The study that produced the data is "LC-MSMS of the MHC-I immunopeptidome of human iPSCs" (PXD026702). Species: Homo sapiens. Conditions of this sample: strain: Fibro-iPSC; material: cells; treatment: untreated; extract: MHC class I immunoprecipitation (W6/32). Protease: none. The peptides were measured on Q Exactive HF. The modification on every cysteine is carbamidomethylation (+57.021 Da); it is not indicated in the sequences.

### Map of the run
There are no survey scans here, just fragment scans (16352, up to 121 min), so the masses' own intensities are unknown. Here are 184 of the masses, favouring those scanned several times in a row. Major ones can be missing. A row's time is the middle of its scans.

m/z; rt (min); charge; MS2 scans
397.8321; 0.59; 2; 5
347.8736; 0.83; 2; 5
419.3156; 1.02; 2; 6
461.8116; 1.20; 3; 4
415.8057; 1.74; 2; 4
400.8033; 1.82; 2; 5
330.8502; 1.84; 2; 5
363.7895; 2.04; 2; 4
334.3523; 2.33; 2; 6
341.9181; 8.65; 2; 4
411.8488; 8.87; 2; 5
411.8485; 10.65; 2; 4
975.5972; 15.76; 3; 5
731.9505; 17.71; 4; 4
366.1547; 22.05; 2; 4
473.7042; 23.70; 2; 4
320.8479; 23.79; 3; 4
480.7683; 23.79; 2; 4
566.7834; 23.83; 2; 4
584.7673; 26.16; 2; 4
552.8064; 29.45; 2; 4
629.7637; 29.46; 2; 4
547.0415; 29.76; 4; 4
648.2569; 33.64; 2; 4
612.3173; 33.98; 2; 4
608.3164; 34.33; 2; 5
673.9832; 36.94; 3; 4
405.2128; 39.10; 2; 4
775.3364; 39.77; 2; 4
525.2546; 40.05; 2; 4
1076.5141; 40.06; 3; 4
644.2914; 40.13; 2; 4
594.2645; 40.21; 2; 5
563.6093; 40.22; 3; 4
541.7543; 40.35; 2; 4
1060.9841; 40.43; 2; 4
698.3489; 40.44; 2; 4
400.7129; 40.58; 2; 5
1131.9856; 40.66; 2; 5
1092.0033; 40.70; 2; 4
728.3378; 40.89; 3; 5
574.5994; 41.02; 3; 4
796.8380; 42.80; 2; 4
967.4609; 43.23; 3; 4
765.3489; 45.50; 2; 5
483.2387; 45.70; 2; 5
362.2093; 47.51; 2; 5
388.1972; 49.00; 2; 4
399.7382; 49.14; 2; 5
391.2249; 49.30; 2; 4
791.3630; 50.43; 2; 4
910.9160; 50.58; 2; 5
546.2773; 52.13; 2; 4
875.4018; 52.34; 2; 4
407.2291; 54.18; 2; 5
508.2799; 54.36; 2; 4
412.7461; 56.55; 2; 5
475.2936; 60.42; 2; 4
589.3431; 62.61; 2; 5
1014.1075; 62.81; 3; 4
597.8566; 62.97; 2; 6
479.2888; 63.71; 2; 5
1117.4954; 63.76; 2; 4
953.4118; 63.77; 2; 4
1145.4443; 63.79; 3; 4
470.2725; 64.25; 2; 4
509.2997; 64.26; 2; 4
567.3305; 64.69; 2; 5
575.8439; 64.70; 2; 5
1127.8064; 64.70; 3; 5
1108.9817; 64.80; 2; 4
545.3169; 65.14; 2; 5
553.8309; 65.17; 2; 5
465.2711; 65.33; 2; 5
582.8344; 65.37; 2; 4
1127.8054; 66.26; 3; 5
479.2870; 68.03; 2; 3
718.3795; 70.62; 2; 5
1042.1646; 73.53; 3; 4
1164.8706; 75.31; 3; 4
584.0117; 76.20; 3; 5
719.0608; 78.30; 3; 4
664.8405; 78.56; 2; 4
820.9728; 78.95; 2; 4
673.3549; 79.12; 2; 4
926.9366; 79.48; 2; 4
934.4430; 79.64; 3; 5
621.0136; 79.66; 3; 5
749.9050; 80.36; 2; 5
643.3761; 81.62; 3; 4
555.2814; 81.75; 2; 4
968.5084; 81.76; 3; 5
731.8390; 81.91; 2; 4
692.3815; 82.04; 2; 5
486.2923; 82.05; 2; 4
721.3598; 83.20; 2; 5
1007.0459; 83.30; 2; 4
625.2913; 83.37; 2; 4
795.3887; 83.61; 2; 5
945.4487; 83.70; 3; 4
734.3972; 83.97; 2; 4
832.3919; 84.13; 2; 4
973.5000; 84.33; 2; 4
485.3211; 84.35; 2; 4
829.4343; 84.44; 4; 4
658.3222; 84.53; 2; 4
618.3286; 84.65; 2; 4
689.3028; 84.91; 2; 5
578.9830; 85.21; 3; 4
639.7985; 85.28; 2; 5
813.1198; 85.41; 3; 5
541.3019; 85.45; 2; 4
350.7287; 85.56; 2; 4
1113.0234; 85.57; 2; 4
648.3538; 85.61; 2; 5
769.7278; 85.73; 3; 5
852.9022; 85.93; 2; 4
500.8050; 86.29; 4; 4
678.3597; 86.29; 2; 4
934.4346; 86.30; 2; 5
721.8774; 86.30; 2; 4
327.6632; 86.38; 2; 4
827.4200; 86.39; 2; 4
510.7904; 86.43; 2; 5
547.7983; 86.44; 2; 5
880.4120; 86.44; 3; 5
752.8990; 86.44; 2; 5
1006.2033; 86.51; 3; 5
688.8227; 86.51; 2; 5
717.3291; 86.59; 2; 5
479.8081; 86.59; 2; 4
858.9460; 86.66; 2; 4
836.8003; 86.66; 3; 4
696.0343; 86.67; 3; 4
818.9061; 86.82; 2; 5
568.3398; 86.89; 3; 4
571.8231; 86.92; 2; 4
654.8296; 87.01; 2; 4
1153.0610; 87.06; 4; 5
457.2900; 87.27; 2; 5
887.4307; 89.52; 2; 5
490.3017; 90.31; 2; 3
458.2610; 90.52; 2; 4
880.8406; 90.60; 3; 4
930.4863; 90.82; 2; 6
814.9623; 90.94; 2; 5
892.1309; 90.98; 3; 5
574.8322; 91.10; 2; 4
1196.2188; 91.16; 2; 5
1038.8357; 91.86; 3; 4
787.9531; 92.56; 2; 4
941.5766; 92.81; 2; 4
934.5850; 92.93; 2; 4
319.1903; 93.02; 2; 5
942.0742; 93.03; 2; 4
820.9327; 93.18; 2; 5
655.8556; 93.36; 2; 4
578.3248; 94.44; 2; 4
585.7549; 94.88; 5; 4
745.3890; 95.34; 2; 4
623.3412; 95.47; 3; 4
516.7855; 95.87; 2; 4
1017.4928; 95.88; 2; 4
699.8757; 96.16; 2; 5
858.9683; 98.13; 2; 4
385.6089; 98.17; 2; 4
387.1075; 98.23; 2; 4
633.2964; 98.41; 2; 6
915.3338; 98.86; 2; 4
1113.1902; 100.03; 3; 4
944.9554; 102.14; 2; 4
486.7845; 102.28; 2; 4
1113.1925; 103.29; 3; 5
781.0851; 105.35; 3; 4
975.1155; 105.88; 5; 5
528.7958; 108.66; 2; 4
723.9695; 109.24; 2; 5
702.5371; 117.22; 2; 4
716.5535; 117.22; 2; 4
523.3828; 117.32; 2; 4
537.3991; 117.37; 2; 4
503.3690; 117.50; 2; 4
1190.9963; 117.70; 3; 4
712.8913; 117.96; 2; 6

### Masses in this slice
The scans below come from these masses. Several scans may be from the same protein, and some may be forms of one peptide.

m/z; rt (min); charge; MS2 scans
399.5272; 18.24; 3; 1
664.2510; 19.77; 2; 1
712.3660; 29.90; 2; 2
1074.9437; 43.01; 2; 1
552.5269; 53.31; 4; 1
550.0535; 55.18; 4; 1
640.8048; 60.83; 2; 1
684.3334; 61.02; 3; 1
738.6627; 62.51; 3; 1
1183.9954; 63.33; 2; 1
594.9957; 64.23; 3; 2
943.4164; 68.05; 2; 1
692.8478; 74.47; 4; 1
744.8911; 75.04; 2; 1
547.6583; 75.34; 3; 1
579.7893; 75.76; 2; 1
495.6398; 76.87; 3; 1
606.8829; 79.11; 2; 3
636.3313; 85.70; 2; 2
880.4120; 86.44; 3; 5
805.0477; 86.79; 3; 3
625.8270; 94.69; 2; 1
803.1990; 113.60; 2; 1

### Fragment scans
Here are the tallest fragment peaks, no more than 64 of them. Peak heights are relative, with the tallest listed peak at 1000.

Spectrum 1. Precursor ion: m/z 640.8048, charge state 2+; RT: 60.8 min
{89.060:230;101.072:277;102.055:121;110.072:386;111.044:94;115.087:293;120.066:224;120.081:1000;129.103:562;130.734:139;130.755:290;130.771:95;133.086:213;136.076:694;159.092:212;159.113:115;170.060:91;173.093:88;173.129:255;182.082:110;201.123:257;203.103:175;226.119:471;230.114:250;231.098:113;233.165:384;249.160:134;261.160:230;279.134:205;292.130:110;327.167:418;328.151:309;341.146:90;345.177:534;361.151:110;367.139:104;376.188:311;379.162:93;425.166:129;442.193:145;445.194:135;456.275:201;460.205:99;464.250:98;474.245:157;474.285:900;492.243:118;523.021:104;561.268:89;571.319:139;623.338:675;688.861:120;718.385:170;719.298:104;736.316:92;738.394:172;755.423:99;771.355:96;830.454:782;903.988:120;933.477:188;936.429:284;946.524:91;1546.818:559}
Hits:
* LSSGFSLEDPQT (99%)
Peaks accounted for: 101.072 imm. Q | 102.055 y1-H2O | 120.066 y1 | 120.081 imm. F | 173.129 a2 | 201.123 b2 | 230.114 y2-H2O | 231.098 y2-NH3 | 292.130 internal SGF | 327.167 b4-H2O | 328.151 y3-NH3 | 341.146 internal DPQ | 345.177 b4 | 379.162 internal SSGF | 442.193 y4-H2O | 445.194 internal SLED | 460.205 y4 | 464.250 a5 | 492.243 b5 | 561.268 b6-H2O | 771.355 y7-H2O | 936.429 b9

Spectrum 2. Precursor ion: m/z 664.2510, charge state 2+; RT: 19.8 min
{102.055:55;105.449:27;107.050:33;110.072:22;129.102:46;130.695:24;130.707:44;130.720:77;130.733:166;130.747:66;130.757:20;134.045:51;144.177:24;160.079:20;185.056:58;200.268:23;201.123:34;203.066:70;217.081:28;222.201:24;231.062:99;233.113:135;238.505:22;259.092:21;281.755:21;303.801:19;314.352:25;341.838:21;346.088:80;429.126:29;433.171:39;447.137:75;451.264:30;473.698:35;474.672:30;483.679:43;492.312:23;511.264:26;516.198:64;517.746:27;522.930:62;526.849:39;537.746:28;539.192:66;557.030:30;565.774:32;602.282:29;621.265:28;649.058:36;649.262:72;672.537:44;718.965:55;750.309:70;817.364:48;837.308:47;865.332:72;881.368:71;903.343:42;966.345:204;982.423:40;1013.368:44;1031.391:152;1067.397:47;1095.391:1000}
Hits:
* DDDTSRM[Oxidation]EEVD (99%)
Peaks accounted for: 102.055 imm. E | 134.045 y1 | 203.066 a2 | 217.081 internal DT | 231.062 b2 | 233.113 y2 | 259.092 internal EE | 346.088 b3 | 429.126 b4-H2O | 447.137 b4 | 474.672 b8-H2O++ | 483.679 b8++ | 539.192 b9-H2O++ | 817.364 y7-CH4SO | 837.308 b7 | 881.368 y7 | 966.345 b8 | 982.423 y8 | 1031.391 b9-CH4SO | 1067.397 a9 | 1095.391 b9

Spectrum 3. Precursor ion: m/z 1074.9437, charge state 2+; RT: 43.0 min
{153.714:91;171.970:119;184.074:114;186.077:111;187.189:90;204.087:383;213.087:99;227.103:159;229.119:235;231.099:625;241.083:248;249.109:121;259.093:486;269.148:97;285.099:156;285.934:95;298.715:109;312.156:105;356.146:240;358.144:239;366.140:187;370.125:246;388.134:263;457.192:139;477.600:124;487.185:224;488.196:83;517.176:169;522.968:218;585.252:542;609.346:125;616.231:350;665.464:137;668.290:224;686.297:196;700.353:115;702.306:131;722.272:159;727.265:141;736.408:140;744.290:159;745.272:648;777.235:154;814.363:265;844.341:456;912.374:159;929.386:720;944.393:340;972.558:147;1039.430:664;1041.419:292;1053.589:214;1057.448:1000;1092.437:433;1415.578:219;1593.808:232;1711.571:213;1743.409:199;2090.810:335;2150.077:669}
Hits:
* PEETQTQDQPMEEEEVET (99%)
Peaks accounted for: 227.103 b2 | 231.099 y2-H2O | 249.109 y2 | 356.146 b3 | 358.144 internal PME | 370.125 internal EEE-H2O | 388.134 internal EEE | 457.192 b4 | 487.185 internal PMEE | 488.196 internal EETQ | 517.176 internal EEEE | 585.252 b5 | 616.231 internal PMEEE | 668.290 b6-H2O | 686.297 b6 | 745.272 internal PMEEEE | 814.363 b7 | 912.374 b8-NH3 | 929.386 b8 | 1039.430 b9-H2O | 1057.448 b9 | 1092.437 y9

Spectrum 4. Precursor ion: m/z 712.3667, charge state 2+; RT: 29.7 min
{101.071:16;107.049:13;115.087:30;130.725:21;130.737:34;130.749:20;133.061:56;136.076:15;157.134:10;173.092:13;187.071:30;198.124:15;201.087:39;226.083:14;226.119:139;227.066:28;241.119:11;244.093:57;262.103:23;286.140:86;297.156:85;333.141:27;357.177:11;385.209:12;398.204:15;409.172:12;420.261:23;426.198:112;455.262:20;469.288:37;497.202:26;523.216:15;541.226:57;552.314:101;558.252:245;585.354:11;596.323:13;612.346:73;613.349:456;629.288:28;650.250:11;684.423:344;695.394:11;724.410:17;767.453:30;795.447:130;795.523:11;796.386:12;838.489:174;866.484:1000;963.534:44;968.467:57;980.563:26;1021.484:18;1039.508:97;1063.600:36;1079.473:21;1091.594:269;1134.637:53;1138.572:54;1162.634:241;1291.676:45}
Hits:
* ALQRPSAAAPQAEN (99%)
Peaks accounted for: 101.071 imm. Q | 133.061 y1 | 157.134 a2 | 173.092 internal AE-CO | 198.124 internal PQ-CO | 201.087 internal AE | 226.119 internal PQ | 244.093 y2-H2O | 262.103 y2 | 297.156 internal APQ | 333.141 y3 | 398.204 internal PSAAA | 426.198 internal PQAE | 469.288 b4 | 541.226 y5-NH3 | 558.252 y5 | 629.288 y6 | 724.410 b7 | 767.453 a8 | 795.447 b8 | 838.489 a9 | 866.484 b9 | 963.534 b10 | 1063.600 a11 | 1091.594 b11 | 1134.637 a12 | 1162.634 b12 | 1291.676 b13

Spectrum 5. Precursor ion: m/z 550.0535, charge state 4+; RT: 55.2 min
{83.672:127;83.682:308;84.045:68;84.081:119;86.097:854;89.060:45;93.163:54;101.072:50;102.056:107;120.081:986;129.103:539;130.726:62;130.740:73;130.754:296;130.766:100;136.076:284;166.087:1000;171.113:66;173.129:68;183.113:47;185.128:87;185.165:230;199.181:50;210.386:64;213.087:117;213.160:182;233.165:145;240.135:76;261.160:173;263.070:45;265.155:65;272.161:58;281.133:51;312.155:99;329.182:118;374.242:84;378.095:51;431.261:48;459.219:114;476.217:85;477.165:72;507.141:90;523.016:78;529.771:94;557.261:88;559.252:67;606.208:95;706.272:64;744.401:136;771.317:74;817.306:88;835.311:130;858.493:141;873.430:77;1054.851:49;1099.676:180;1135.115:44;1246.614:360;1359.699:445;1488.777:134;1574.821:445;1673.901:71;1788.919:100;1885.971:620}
Hits:
* IVVPDVSKLSTPGARAETNSR (90%)
Peaks accounted for: 84.045 imm. E-H2O | 84.081 imm. K-NH3 | 86.097 imm. L/I | 102.056 imm. E | 185.165 a2 | 213.160 b2 | 312.155 internal VPD | 529.771 y10++ | 744.401 y14++ | 1246.614 y12 | 1359.699 y13 | 1574.821 y15 | 1673.901 y16 | 1788.919 y17 | 1885.971 y18

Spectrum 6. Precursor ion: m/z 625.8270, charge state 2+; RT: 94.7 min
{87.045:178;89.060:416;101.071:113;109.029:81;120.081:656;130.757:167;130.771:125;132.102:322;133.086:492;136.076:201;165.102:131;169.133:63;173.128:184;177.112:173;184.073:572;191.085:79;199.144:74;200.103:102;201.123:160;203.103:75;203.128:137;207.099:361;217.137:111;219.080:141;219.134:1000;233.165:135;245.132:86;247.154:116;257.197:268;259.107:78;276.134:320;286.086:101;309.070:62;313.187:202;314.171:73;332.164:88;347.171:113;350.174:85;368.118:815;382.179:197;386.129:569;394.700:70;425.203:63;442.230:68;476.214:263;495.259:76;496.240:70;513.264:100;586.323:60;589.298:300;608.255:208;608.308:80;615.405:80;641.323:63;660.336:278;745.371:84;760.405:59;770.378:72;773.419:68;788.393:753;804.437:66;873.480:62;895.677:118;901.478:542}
Hits:
* FQAEIAQLMSL (99%)
Peaks accounted for: 101.071 imm. Q | 120.081 imm. F | 132.102 y1 | 201.123 y2-H2O | 219.134 y2 | 259.107 b2-NH3 | 276.134 b2 | 313.187 internal IAQ | 314.171 internal AEI | 332.164 y3-H2O | 347.171 b3 | 350.174 y3 | 442.230 internal QAEI | 476.214 b4 | 589.298 b5 | 660.336 b6 | 770.378 b7-H2O | 788.393 b7 | 873.480 a8 | 901.478 b8

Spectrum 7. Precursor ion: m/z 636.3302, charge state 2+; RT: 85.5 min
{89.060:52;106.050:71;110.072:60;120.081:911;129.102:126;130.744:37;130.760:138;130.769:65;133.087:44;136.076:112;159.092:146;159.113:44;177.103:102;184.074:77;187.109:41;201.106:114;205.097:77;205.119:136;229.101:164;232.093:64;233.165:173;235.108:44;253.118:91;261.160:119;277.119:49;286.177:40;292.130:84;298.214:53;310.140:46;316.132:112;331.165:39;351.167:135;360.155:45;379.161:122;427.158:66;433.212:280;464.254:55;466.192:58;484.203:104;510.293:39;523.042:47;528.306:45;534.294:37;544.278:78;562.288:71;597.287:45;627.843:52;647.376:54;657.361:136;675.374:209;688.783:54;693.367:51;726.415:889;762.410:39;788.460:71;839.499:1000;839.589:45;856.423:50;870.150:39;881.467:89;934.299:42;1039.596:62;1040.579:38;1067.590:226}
Hits:
* LFETALLSSGFS (99%)
Peaks accounted for: 106.050 y1 | 120.081 imm. F | 232.093 internal SSG | 233.165 a2 | 235.108 y2-H2O | 253.118 y2 | 261.160 b2 | 286.177 internal TAL | 292.130 y3-H2O | 298.214 internal ALL | 310.140 y3 | 379.161 y4-H2O | 466.192 y5-H2O | 484.203 y5 | 534.294 a5 | 544.278 b5-H2O | 562.288 b5 | 597.287 y6 | 647.376 a6 | 657.361 b6-H2O | 675.374 b6 | 788.460 b7

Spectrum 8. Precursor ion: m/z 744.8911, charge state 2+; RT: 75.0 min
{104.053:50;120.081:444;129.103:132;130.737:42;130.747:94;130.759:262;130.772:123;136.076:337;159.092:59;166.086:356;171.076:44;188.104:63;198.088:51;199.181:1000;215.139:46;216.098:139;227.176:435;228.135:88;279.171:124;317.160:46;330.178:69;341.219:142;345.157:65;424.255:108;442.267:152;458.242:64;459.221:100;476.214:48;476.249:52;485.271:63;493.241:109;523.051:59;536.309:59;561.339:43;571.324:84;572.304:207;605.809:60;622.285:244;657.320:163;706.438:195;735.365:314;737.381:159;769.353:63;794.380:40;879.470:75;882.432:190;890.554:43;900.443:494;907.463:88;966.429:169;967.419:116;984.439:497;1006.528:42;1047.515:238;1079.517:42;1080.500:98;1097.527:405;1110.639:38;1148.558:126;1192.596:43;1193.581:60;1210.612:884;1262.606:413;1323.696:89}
Hits:
* IINTFYSNKEIF (99%)
Peaks accounted for: 120.081 imm. F | 136.076 imm. Y | 166.086 y1 | 188.104 internal NT-CO | 198.088 internal NT-H2O | 199.181 a2 | 216.098 internal NT | 227.176 b2 | 228.135 internal IN | 279.171 y2 | 330.178 internal SNK | 341.219 b3 | 424.255 b4-H2O | 442.267 b4 | 459.221 internal SNKE | 476.249 internal INTF | 485.271 internal NKEI | 493.241 internal YSNK | 536.309 y4 | 571.324 b5-H2O | 572.304 b5-NH3 | 605.809 b10++ | 737.381 y6 | 882.432 y7-H2O | 900.443 y7 | 1047.515 y8 | 1148.558 y9 | 1192.596 b10-H2O | 1193.581 b10-NH3 | 1210.612 b10 | 1262.606 y10 | 1323.696 b11

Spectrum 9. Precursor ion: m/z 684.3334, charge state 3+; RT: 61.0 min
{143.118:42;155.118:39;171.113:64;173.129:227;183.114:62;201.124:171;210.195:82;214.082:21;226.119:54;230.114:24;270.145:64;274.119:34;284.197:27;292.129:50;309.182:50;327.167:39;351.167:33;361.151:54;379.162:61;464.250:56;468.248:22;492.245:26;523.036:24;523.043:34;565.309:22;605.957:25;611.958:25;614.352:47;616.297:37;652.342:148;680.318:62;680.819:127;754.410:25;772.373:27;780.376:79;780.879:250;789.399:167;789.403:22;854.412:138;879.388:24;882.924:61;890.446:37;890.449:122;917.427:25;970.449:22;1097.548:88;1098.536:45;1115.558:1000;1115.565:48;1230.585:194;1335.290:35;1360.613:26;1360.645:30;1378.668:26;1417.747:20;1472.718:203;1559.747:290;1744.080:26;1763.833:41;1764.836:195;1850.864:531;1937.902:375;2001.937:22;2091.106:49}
Relative to scan 1, this peptide measures about 770.38 Da heavier. The peaks in common include that scan's b2 and b5. Moved by the same mass: scan 1's y1 to 890.449 (y7 here), y4 to 1230.585 (y10 here).
Hits:
* LSSGFSLEDPQTHSNRIY (99%)
Peaks accounted for: 173.129 a2 | 183.114 b2-H2O | 201.124 b2 | 226.119 internal PQ | 230.114 internal QT | 270.145 b3-H2O | 274.119 internal SGF-H2O | 292.129 internal SGF | 327.167 b4-H2O | 379.162 internal SSGF | 464.250 a5 | 492.245 b5 | 565.309 y4 | 652.342 y5 | 680.318 y11++ | 772.373 y6-NH3 | 780.376 y13++ | 789.399 y6 | 890.449 y7 | 917.427 y16-NH3++ | 1097.548 y9-H2O | 1098.536 y9-NH3 | 1115.558 y9 | 1230.585 y10 | 1472.718 y12 | 1559.747 y13 | 1763.833 y15 | 1850.864 y16 | 1937.902 y17

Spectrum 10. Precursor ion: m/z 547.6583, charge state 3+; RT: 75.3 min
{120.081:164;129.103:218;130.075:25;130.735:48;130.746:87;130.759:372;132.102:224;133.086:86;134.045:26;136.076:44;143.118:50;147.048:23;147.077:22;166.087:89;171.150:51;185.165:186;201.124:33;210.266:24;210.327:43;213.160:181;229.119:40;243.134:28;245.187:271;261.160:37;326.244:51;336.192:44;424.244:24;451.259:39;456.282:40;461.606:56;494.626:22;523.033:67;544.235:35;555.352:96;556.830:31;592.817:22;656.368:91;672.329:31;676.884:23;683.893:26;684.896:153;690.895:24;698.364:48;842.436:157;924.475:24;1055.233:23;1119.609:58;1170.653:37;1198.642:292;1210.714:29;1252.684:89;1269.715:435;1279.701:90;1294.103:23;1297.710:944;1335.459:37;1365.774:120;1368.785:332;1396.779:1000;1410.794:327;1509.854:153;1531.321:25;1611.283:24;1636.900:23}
Hits:
* ADKNDKAVKDLVVLL (99%)
Peaks accounted for: 132.102 y1 | 185.165 internal LV-CO | 201.124 internal DL-CO | 213.160 internal LV | 229.119 internal DL | 245.187 y2 | 326.244 y3-H2O | 456.282 internal VKDL | 544.235 b5 | 672.329 b6 | 842.436 b8 | 1170.653 a11 | 1198.642 b11 | 1269.715 a12 | 1279.701 b12-H2O | 1297.710 b12 | 1368.785 a13 | 1396.779 b13 | 1509.854 b14

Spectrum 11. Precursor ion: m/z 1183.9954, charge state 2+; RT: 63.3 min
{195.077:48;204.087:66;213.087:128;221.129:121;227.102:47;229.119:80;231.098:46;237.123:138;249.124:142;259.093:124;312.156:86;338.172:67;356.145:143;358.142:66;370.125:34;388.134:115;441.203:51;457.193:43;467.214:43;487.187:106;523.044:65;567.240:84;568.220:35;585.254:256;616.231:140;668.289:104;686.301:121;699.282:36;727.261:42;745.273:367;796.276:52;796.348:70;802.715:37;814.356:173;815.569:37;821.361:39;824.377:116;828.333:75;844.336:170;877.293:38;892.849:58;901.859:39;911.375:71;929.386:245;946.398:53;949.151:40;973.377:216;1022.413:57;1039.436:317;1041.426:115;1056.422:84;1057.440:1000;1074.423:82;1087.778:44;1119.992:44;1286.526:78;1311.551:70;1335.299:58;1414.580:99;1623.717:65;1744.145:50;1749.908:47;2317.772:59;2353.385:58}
Relative to scan 3, the neutral mass is about 218.10 Da heavier. Shared peaks include scan 3's b2, b3, b4, b5, b6, b7, b8 and b9. Shifted by that mass: that scan's y2 to 467.214 (y4 here).
Hits:
* PEETQTQDQPMEEEEVETFA (99%)
Peaks accounted for: 213.087 internal ET-H2O | 221.129 internal TF-CO | 227.102 b2 | 229.119 internal EV | 231.098 internal ET | 237.123 y2 | 249.124 internal TF | 259.093 internal EE | 338.172 y3 | 356.145 b3 | 358.142 internal PME | 370.125 internal EEE-H2O | 388.134 internal EEE | 457.193 b4 | 467.214 y4 | 487.187 internal PMEE | 567.240 b5-H2O | 568.220 b5-NH3 | 585.254 b5 | 616.231 internal PMEEE | 668.289 b6-H2O | 686.301 b6 | 745.273 internal PMEEEE | 796.348 b7-H2O | 814.356 b7 | 911.375 b8-H2O | 929.386 b8 | 1039.436 b9-H2O | 1057.440 b9 | 1414.580 b12

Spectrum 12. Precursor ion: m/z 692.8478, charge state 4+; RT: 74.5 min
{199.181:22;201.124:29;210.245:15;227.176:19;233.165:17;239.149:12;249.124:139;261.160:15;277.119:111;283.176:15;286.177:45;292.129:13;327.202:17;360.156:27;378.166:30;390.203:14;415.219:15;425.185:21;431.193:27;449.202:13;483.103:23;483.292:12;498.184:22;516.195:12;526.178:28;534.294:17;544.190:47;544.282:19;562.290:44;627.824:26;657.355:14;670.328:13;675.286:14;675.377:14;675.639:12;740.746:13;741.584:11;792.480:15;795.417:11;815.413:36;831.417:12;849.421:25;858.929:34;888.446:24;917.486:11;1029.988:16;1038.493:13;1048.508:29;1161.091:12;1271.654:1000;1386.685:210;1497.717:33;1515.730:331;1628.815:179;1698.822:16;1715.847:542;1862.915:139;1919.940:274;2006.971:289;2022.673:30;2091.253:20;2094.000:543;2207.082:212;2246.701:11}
Hits:
* FETALLSSGFSLEDPQTHSNRIYR (99%)
Peaks accounted for: 199.181 internal LL-CO | 201.124 internal LS | 227.176 internal LL | 249.124 a2 | 277.119 b2 | 286.177 internal TAL | 292.129 internal SGF | 360.156 b3-H2O | 378.166 b3 | 415.219 internal ETAL | 431.193 b4-H2O | 449.202 b4 | 534.294 a5 | 544.282 b5-H2O | 562.290 b5 | 627.824 y10-NH3++ | 657.355 b6-H2O | 675.377 b6 | 831.417 y22+++ | 888.446 b9-H2O | 1038.493 y18-H2O++ | 1271.654 y10 | 1386.685 y11 | 1497.717 b14 | 1515.730 y12 | 1628.815 y13 | 1698.822 y14-NH3 | 1715.847 y14 | 1862.915 y15 | 1919.940 y16 | 2006.971 y17 | 2094.000 y18 | 2207.082 y19

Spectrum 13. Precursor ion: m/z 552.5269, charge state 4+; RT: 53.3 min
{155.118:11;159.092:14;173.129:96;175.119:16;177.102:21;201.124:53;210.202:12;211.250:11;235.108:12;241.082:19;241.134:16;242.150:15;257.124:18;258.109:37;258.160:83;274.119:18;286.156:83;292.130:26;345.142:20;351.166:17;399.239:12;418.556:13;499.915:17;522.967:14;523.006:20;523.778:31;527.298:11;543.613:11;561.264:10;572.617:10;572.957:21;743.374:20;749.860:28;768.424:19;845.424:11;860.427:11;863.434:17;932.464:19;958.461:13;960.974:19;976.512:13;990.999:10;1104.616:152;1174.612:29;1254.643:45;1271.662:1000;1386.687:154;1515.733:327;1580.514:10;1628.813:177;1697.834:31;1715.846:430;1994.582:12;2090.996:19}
Against scan 9, the neutral mass is about 156.10 Da heavier. Recurring here: that scan's b2. Shifted by that mass: that scan's y9 to 1271.662 (y10 here), y10 to 1386.687 (y11 here), y12 to 1628.813 (y13 here), y13 to 1715.846 (y14 here).
Hits:
* LSSGFSLEDPQTHSNRIYR (99%)
Peaks accounted for: 173.129 a2 | 175.119 y1 | 201.124 b2 | 235.108 internal FS | 274.119 internal SGF-H2O | 292.130 internal SGF | 523.778 y8++ | 543.613 y13+++ | 561.264 b6-H2O | 572.617 y14+++ | 749.860 y12-NH3++ | 1174.612 y9 | 1254.643 y10-NH3 | 1271.662 y10 | 1386.687 y11 | 1515.733 y12 | 1628.813 y13 | 1697.834 y14-H2O | 1715.846 y14

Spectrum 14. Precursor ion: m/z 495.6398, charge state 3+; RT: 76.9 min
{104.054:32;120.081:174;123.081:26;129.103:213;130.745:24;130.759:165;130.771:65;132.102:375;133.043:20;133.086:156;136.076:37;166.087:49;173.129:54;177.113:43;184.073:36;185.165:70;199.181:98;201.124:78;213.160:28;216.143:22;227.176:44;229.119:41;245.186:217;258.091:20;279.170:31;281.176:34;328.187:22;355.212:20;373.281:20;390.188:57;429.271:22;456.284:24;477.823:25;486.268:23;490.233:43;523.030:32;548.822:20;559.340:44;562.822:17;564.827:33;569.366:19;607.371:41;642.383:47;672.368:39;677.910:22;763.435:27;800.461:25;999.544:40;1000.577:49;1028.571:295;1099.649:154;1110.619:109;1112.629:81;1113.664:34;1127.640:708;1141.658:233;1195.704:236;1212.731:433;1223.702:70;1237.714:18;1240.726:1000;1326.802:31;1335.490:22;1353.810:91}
Hits:
* KNDKSVKDLVILL (99%)
Peaks accounted for: 132.102 y1 | 185.165 internal LV-CO | 201.124 internal DL-CO | 213.160 internal LV | 227.176 y2-H2O | 229.119 internal DL | 245.186 y2 | 328.187 internal DLV | 456.284 internal VKDL | 486.268 b4 | 672.368 b6 | 800.461 b7 | 1000.577 a9 | 1028.571 b9 | 1099.649 a10 | 1110.619 b10-NH3 | 1127.640 b10 | 1212.731 a11 | 1223.702 b11-NH3 | 1240.726 b11 | 1353.810 b12

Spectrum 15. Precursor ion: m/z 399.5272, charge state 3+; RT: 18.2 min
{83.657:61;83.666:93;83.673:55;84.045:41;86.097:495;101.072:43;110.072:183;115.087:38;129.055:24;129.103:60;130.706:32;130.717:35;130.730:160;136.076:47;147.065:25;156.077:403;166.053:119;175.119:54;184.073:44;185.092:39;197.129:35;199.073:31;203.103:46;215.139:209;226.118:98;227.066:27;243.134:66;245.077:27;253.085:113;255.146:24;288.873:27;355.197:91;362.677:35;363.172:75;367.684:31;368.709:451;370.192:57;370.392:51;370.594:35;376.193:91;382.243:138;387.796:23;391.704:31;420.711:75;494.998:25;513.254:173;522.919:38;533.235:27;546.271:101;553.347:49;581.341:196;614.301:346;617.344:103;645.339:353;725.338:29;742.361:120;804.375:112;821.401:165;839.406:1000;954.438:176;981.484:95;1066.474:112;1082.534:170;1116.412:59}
Hits:
* LEDPQTHSNR (99%)
Peaks accounted for: 84.045 imm. E-H2O | 86.097 imm. L/I | 101.072 imm. Q | 110.072 imm. H | 175.119 y1 | 215.139 a2 | 226.118 internal PQ | 227.066 internal ED-H2O | 243.134 b2 | 245.077 internal ED | 362.677 y6-H2O++ | 363.172 y6-NH3++ | 376.193 y3 | 513.254 y4 | 533.235 y9-H2O++ | 614.301 y5 | 725.338 y6-NH3 | 742.361 y6 | 821.401 y7-H2O | 839.406 y7 | 954.438 y8

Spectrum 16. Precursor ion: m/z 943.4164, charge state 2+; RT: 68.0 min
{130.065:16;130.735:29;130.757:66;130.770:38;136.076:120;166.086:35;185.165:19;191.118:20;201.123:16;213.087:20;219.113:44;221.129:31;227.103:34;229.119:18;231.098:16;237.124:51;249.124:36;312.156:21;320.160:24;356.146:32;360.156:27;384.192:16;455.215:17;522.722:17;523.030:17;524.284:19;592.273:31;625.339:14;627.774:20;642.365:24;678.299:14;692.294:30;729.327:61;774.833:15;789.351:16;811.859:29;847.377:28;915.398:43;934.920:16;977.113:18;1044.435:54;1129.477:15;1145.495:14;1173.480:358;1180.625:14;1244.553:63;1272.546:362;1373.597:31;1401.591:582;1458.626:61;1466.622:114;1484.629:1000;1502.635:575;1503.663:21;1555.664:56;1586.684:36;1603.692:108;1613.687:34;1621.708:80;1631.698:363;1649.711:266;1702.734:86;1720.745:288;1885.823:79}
Hits:
* PEEVHHGEEEVETFAF (98%)
Peaks accounted for: 166.086 y1 | 201.123 internal EV-CO | 213.087 internal ET-H2O | 219.113 y2-H2O | 221.129 internal TF-CO | 227.103 b2 | 229.119 internal EV | 231.098 internal ET | 237.124 y2 | 249.124 internal TF | 320.160 internal TFA | 356.146 b3 | 384.192 y3 | 455.215 b4 | 522.722 b9++ | 592.273 b5 | 627.774 b11-H2O++ | 692.294 b12-H2O++ | 729.327 b6 | 915.398 b8 | 1044.435 b9 | 1173.480 b10 | 1244.553 a11 | 1272.546 b11 | 1373.597 a12 | 1401.591 b12 | 1484.629 b13-H2O | 1502.635 b13 | 1621.708 a14 | 1631.698 b14-H2O | 1649.711 b14 | 1702.734 b15-H2O | 1720.745 b15 | 1885.823 p

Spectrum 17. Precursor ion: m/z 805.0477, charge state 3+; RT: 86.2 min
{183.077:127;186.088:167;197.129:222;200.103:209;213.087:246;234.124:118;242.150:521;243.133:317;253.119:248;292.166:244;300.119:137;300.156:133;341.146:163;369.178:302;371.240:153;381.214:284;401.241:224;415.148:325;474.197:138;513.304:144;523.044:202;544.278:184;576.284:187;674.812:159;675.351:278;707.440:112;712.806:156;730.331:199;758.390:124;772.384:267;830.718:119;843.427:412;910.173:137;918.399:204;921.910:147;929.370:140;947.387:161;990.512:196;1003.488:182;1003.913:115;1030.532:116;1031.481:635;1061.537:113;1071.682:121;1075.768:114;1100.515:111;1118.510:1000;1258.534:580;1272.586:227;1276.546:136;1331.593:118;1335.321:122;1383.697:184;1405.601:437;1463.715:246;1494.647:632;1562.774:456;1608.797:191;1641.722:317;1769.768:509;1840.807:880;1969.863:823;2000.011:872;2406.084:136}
Hits:
* EVHHGEEEVETFAFQAEIAQL (90%)
Peaks accounted for: 242.150 y2-H2O | 243.133 y2-NH3 | 474.197 b8++ | 929.370 b8-H2O | 947.387 b8 | 990.512 y9 | 1258.534 b11-H2O | 1276.546 b11 | 1405.601 b12-H2O | 1494.647 b13 | 1641.722 b14 | 1769.768 b15 | 1840.807 b16 | 1969.863 b17
Probably mixed in: SPDDPSRYISPDQLADLYKSF (3+), giving 253.119 y2 | 300.119 b3 | 381.214 y3 | 415.148 b4 | 544.278 y4 | 772.384 y6 | 843.427 y7 | 918.399 b8 | 1031.481 b9 | 1118.510 b10 | 2000.011 y17

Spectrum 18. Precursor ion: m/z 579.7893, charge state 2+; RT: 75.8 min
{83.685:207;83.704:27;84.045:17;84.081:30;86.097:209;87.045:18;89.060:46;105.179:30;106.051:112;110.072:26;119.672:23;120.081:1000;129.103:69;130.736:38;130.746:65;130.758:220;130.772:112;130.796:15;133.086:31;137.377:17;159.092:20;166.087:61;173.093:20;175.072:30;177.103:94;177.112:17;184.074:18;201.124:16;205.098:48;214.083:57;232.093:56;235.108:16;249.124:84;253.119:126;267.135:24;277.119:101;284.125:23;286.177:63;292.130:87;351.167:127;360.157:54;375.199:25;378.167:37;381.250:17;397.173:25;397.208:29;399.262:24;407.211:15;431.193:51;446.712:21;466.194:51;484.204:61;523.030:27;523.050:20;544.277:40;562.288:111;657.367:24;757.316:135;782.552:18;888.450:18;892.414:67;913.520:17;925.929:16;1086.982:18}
Against scan 7, the neutral mass is about 113.08 Da lighter. The peaks in common include that scan's y1, y2 and y5. Moved by the same mass: scan 7's b6 to 562.288 (b5 here).
Hits:
* FETALLSSGFS (99%)
Peaks accounted for: 84.045 imm. E-H2O | 86.097 imm. L/I | 106.051 y1 | 120.081 imm. F | 173.093 internal TA | 175.072 internal SS | 177.103 internal GF-CO | 201.124 internal LS | 205.098 internal GF | 214.083 internal SSG-H2O | 232.093 internal SSG | 235.108 y2-H2O | 249.124 a2 | 253.119 y2 | 277.119 b2 | 286.177 internal TAL | 292.130 y3-H2O | 360.157 b3-H2O | 378.167 b3 | 397.173 y4 | 399.262 internal TALL | 431.193 b4-H2O | 466.194 y5-H2O | 484.204 y5 | 544.277 b5-H2O | 562.288 b5 | 657.367 b6-H2O | 888.450 b9-H2O

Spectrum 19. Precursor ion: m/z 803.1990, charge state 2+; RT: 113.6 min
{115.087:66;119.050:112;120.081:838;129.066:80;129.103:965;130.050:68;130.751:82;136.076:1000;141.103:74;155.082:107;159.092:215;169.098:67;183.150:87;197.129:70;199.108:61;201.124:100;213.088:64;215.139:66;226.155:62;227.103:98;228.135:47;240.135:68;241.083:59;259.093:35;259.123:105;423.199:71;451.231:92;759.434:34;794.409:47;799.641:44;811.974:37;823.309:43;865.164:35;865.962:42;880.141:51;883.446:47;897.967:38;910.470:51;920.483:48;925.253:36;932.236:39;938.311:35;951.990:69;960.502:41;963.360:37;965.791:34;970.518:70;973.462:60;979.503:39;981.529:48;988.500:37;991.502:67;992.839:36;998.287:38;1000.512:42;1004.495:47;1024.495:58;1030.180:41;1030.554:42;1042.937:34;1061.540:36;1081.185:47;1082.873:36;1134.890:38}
Hits: no peptide assigned

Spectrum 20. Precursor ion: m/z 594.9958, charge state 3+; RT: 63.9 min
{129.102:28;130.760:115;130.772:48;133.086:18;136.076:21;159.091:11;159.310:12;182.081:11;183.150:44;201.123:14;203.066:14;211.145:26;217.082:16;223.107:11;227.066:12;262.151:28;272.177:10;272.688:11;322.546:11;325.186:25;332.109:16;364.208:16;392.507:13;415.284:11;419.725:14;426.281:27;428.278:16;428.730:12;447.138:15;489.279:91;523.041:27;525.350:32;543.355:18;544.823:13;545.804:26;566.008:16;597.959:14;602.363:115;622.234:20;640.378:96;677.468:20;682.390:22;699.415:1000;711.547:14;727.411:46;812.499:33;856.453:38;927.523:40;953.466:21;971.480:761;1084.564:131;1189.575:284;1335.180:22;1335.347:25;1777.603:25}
Hits:
* IRGVVDSEDLPLNISR (85%)
* IRGVVDSEDIPLNLSR (10%)
Peaks accounted for under the best match: 183.150 internal LP-CO | 201.123 internal IS | 203.066 internal DS | 211.145 internal LP | 217.082 internal SE | 262.151 y2 | 325.186 internal PLN | 332.109 internal DSE | 364.208 b7++ | 419.725 b8-H2O++ | 426.281 b4 | 428.730 b8++ | 447.138 internal DSED | 489.279 y4 | 525.350 b5 | 602.363 y5 | 640.378 b6 | 682.390 y6-NH3 | 699.415 y6 | 727.411 b7 | 812.499 y7 | 856.453 b8 | 927.523 y8 | 953.466 b9-H2O | 971.480 b9 | 1084.564 b10

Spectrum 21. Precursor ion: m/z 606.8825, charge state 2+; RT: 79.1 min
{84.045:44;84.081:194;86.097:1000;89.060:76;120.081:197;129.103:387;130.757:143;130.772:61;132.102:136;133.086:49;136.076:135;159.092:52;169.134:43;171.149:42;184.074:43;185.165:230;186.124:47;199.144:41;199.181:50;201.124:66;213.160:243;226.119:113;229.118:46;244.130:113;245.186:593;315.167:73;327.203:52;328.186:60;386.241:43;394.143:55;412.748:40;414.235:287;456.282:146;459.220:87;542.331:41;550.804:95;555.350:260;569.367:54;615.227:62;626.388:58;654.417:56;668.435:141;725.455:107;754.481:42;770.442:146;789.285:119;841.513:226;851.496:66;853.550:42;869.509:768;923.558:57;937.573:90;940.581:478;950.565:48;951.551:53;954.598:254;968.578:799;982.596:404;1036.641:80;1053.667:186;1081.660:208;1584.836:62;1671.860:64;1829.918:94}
Against scan 10, this peptide measures about 428.20 Da lighter. Recurring here: that scan's y1 and y2. Shifted by that mass: that scan's b6 to 244.130 (b2 here), b8 to 414.235 (b4 here), b11 to 770.442 (b7 here), b12 to 869.509 (b8 here), b13 to 968.578 (b9 here).
Hits:
* DKAVKDLVVLL (98%)
Peaks accounted for: 84.081 imm. K-NH3 | 86.097 imm. L/I | 132.102 y1 | 171.149 internal VV-CO | 185.165 internal LV-CO | 199.144 internal VV | 201.124 internal DL-CO | 213.160 internal LV | 226.119 b2-H2O | 229.118 internal DL | 244.130 b2 | 245.186 y2 | 315.167 b3 | 328.186 internal DLV | 386.241 a4 | 414.235 b4 | 456.282 internal VKDL | 542.331 b5 | 770.442 b7 | 841.513 a8 | 851.496 b8-H2O | 869.509 b8 | 940.581 a9 | 950.565 b9-H2O | 951.551 b9-NH3 | 968.578 b9 | 1053.667 a10 | 1081.660 b10

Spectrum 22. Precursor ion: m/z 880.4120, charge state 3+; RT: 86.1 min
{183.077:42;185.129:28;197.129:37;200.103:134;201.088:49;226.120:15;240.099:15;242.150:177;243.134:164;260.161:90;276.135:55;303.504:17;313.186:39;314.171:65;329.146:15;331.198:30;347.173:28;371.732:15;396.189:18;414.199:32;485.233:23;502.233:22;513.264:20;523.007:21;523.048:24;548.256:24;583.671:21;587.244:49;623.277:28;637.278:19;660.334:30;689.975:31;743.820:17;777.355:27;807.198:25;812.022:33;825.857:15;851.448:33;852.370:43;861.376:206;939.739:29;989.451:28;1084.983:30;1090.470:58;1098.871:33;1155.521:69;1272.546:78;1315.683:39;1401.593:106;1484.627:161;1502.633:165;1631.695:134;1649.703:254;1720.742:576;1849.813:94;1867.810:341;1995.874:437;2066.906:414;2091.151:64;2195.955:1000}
Compared with scan 17, the neutral mass is about 226.09 Da heavier. Moved by the same mass, divided by the ion's charge: scan 17's b8++ to 587.244 (b10++ here), b11 to 1502.633 (b13 here), b13 to 1720.742 (b15 here), b14 to 1867.810 (b16 here), b15 to 1995.874 (b17 here).
Hits:
* PEEVHHGEEEVETFAFQAEIAQL (70%)
* EPEVHHGEEEVETFAFQAEIAQL (30%)
Peaks accounted for under the best match: 183.077 internal AE-H2O | 185.129 internal IA | 200.103 internal QA | 201.088 internal AE | 242.150 y2-H2O | 243.134 y2-NH3 | 260.161 y2 | 276.135 internal FQ | 313.186 y3-H2O | 314.171 y3-NH3 | 329.146 internal QAE | 331.198 y3 | 347.173 internal AFQ | 587.244 b10++ | 1272.546 b11 | 1401.593 b12 | 1484.627 b13-H2O | 1502.633 b13 | 1631.695 b14-H2O | 1649.703 b14 | 1720.742 b15 | 1849.813 b16-H2O | 1867.810 b16 | 1995.874 b17 | 2066.906 b18 | 2195.955 b19

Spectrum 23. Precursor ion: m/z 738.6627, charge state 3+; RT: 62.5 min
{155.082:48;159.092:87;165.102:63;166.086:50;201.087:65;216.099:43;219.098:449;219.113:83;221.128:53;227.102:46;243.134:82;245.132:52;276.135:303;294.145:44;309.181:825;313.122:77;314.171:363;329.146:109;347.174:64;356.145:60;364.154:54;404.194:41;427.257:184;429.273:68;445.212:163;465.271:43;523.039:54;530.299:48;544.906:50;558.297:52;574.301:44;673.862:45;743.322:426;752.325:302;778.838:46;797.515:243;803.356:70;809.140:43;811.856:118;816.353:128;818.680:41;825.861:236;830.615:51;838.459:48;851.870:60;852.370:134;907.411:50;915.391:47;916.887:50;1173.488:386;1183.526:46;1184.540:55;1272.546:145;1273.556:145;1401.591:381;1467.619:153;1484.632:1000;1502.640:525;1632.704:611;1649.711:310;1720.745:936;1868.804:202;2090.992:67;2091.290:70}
Compared with scan 16, the neutral mass is about 328.15 Da heavier. Recurring here: scan 16's b3, b8, b10, b11, b12, b13, b14 and b15.
Hits:
* PEEVHHGEEEVETFAFQAE (98%)
Peaks accounted for: 201.087 y2-H2O | 219.098 y2 | 219.113 internal FA | 227.102 b2 | 276.135 internal FQ | 329.146 y3-H2O | 347.174 internal AFQ | 356.145 b3 | 811.856 y14++ | 816.353 b14-H2O++ | 851.870 b15-H2O++ | 915.391 b8 | 1173.488 b10 | 1272.546 b11 | 1273.556 b11 isotope | 1401.591 b12 | 1467.619 y13-H2O | 1484.632 b13-H2O | 1502.640 b13 | 1649.711 b14 | 1720.745 b15

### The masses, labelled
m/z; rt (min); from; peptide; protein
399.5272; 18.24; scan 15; LEDPQTHSNR; HSP90AB1
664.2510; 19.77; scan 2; DDDTSRM[Oxidation]EEVD; HSP90AA1
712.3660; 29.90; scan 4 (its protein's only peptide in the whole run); ALQRPSAAAPQAEN; SART3 (rests on one peptide)
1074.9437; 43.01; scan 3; PEETQTQDQPMEEEEVET; HSP90AA1 (or a close relative)
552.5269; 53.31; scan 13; LSSGFSLEDPQTHSNRIYR; HSP90AB1
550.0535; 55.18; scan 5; IVVPDVSKLSTPGARAETNSR; MCM6
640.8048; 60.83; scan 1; LSSGFSLEDPQT; HSP90AB1 (or a close relative)
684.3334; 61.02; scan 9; LSSGFSLEDPQTHSNRIY; HSP90AB1
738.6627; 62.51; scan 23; PEEVHHGEEEVETFAFQAE; HSP90AB1 (or a close relative)
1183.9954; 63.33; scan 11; PEETQTQDQPMEEEEVETFA; HSP90AA1 (or a close relative)
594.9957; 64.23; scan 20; IRGVVDSEDLPLNISR; HSP90AB1 (or a close relative)
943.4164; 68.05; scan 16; PEEVHHGEEEVETFAF; HSP90AB1 (or a close relative)
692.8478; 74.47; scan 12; FETALLSSGFSLEDPQTHSNRIYR; HSP90AB1
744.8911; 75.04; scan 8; IINTFYSNKEIF; HSP90AB1 (or a close relative)
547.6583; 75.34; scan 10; ADKNDKAVKDLVVLL; HSP90AB1 (or a close relative)
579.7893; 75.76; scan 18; FETALLSSGFS; HSP90AB1 (or a close relative)
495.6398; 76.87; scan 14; KNDKSVKDLVILL; HSP90AA1 (or a close relative)
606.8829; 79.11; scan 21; DKAVKDLVVLL; HSP90AB1 (or a close relative)
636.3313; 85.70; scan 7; LFETALLSSGFS; HSP90AB1 (or a close relative)
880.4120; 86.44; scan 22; PEEVHHGEEEVETFAFQAEIAQL (uncertain); HSP90AB1 (or a close relative), if the peptide is right
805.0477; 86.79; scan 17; EVHHGEEEVETFAFQAEIAQL; HSP90AB1 (or a close relative)
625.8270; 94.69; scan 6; FQAEIAQLMSL; HSP90AB1 (or a close relative)
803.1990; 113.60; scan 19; unlabelled; -

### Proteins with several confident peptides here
- Scans 1, 6, 7, 8, 9, 10, 12, 13, 15, 16, 17, 18, 20, 21 and 23: 15 peptides of Heat shock protein HSP 90-beta (HSP90AB1, P08238). These scans cover residues 2-39, 377-392 and 644-682 of its 724 residues. 11 of the peptides could also come from a close relative. Scan 22 may belong here too.
- Scans 2, 3, 11 and 14: 4 peptides of Heat shock protein HSP 90-alpha (HSP90AA1, P07900). These scans cover residues 2-21, 654-666 and 722-732 of its 732 residues. 3 of the peptides could also come from a close relative.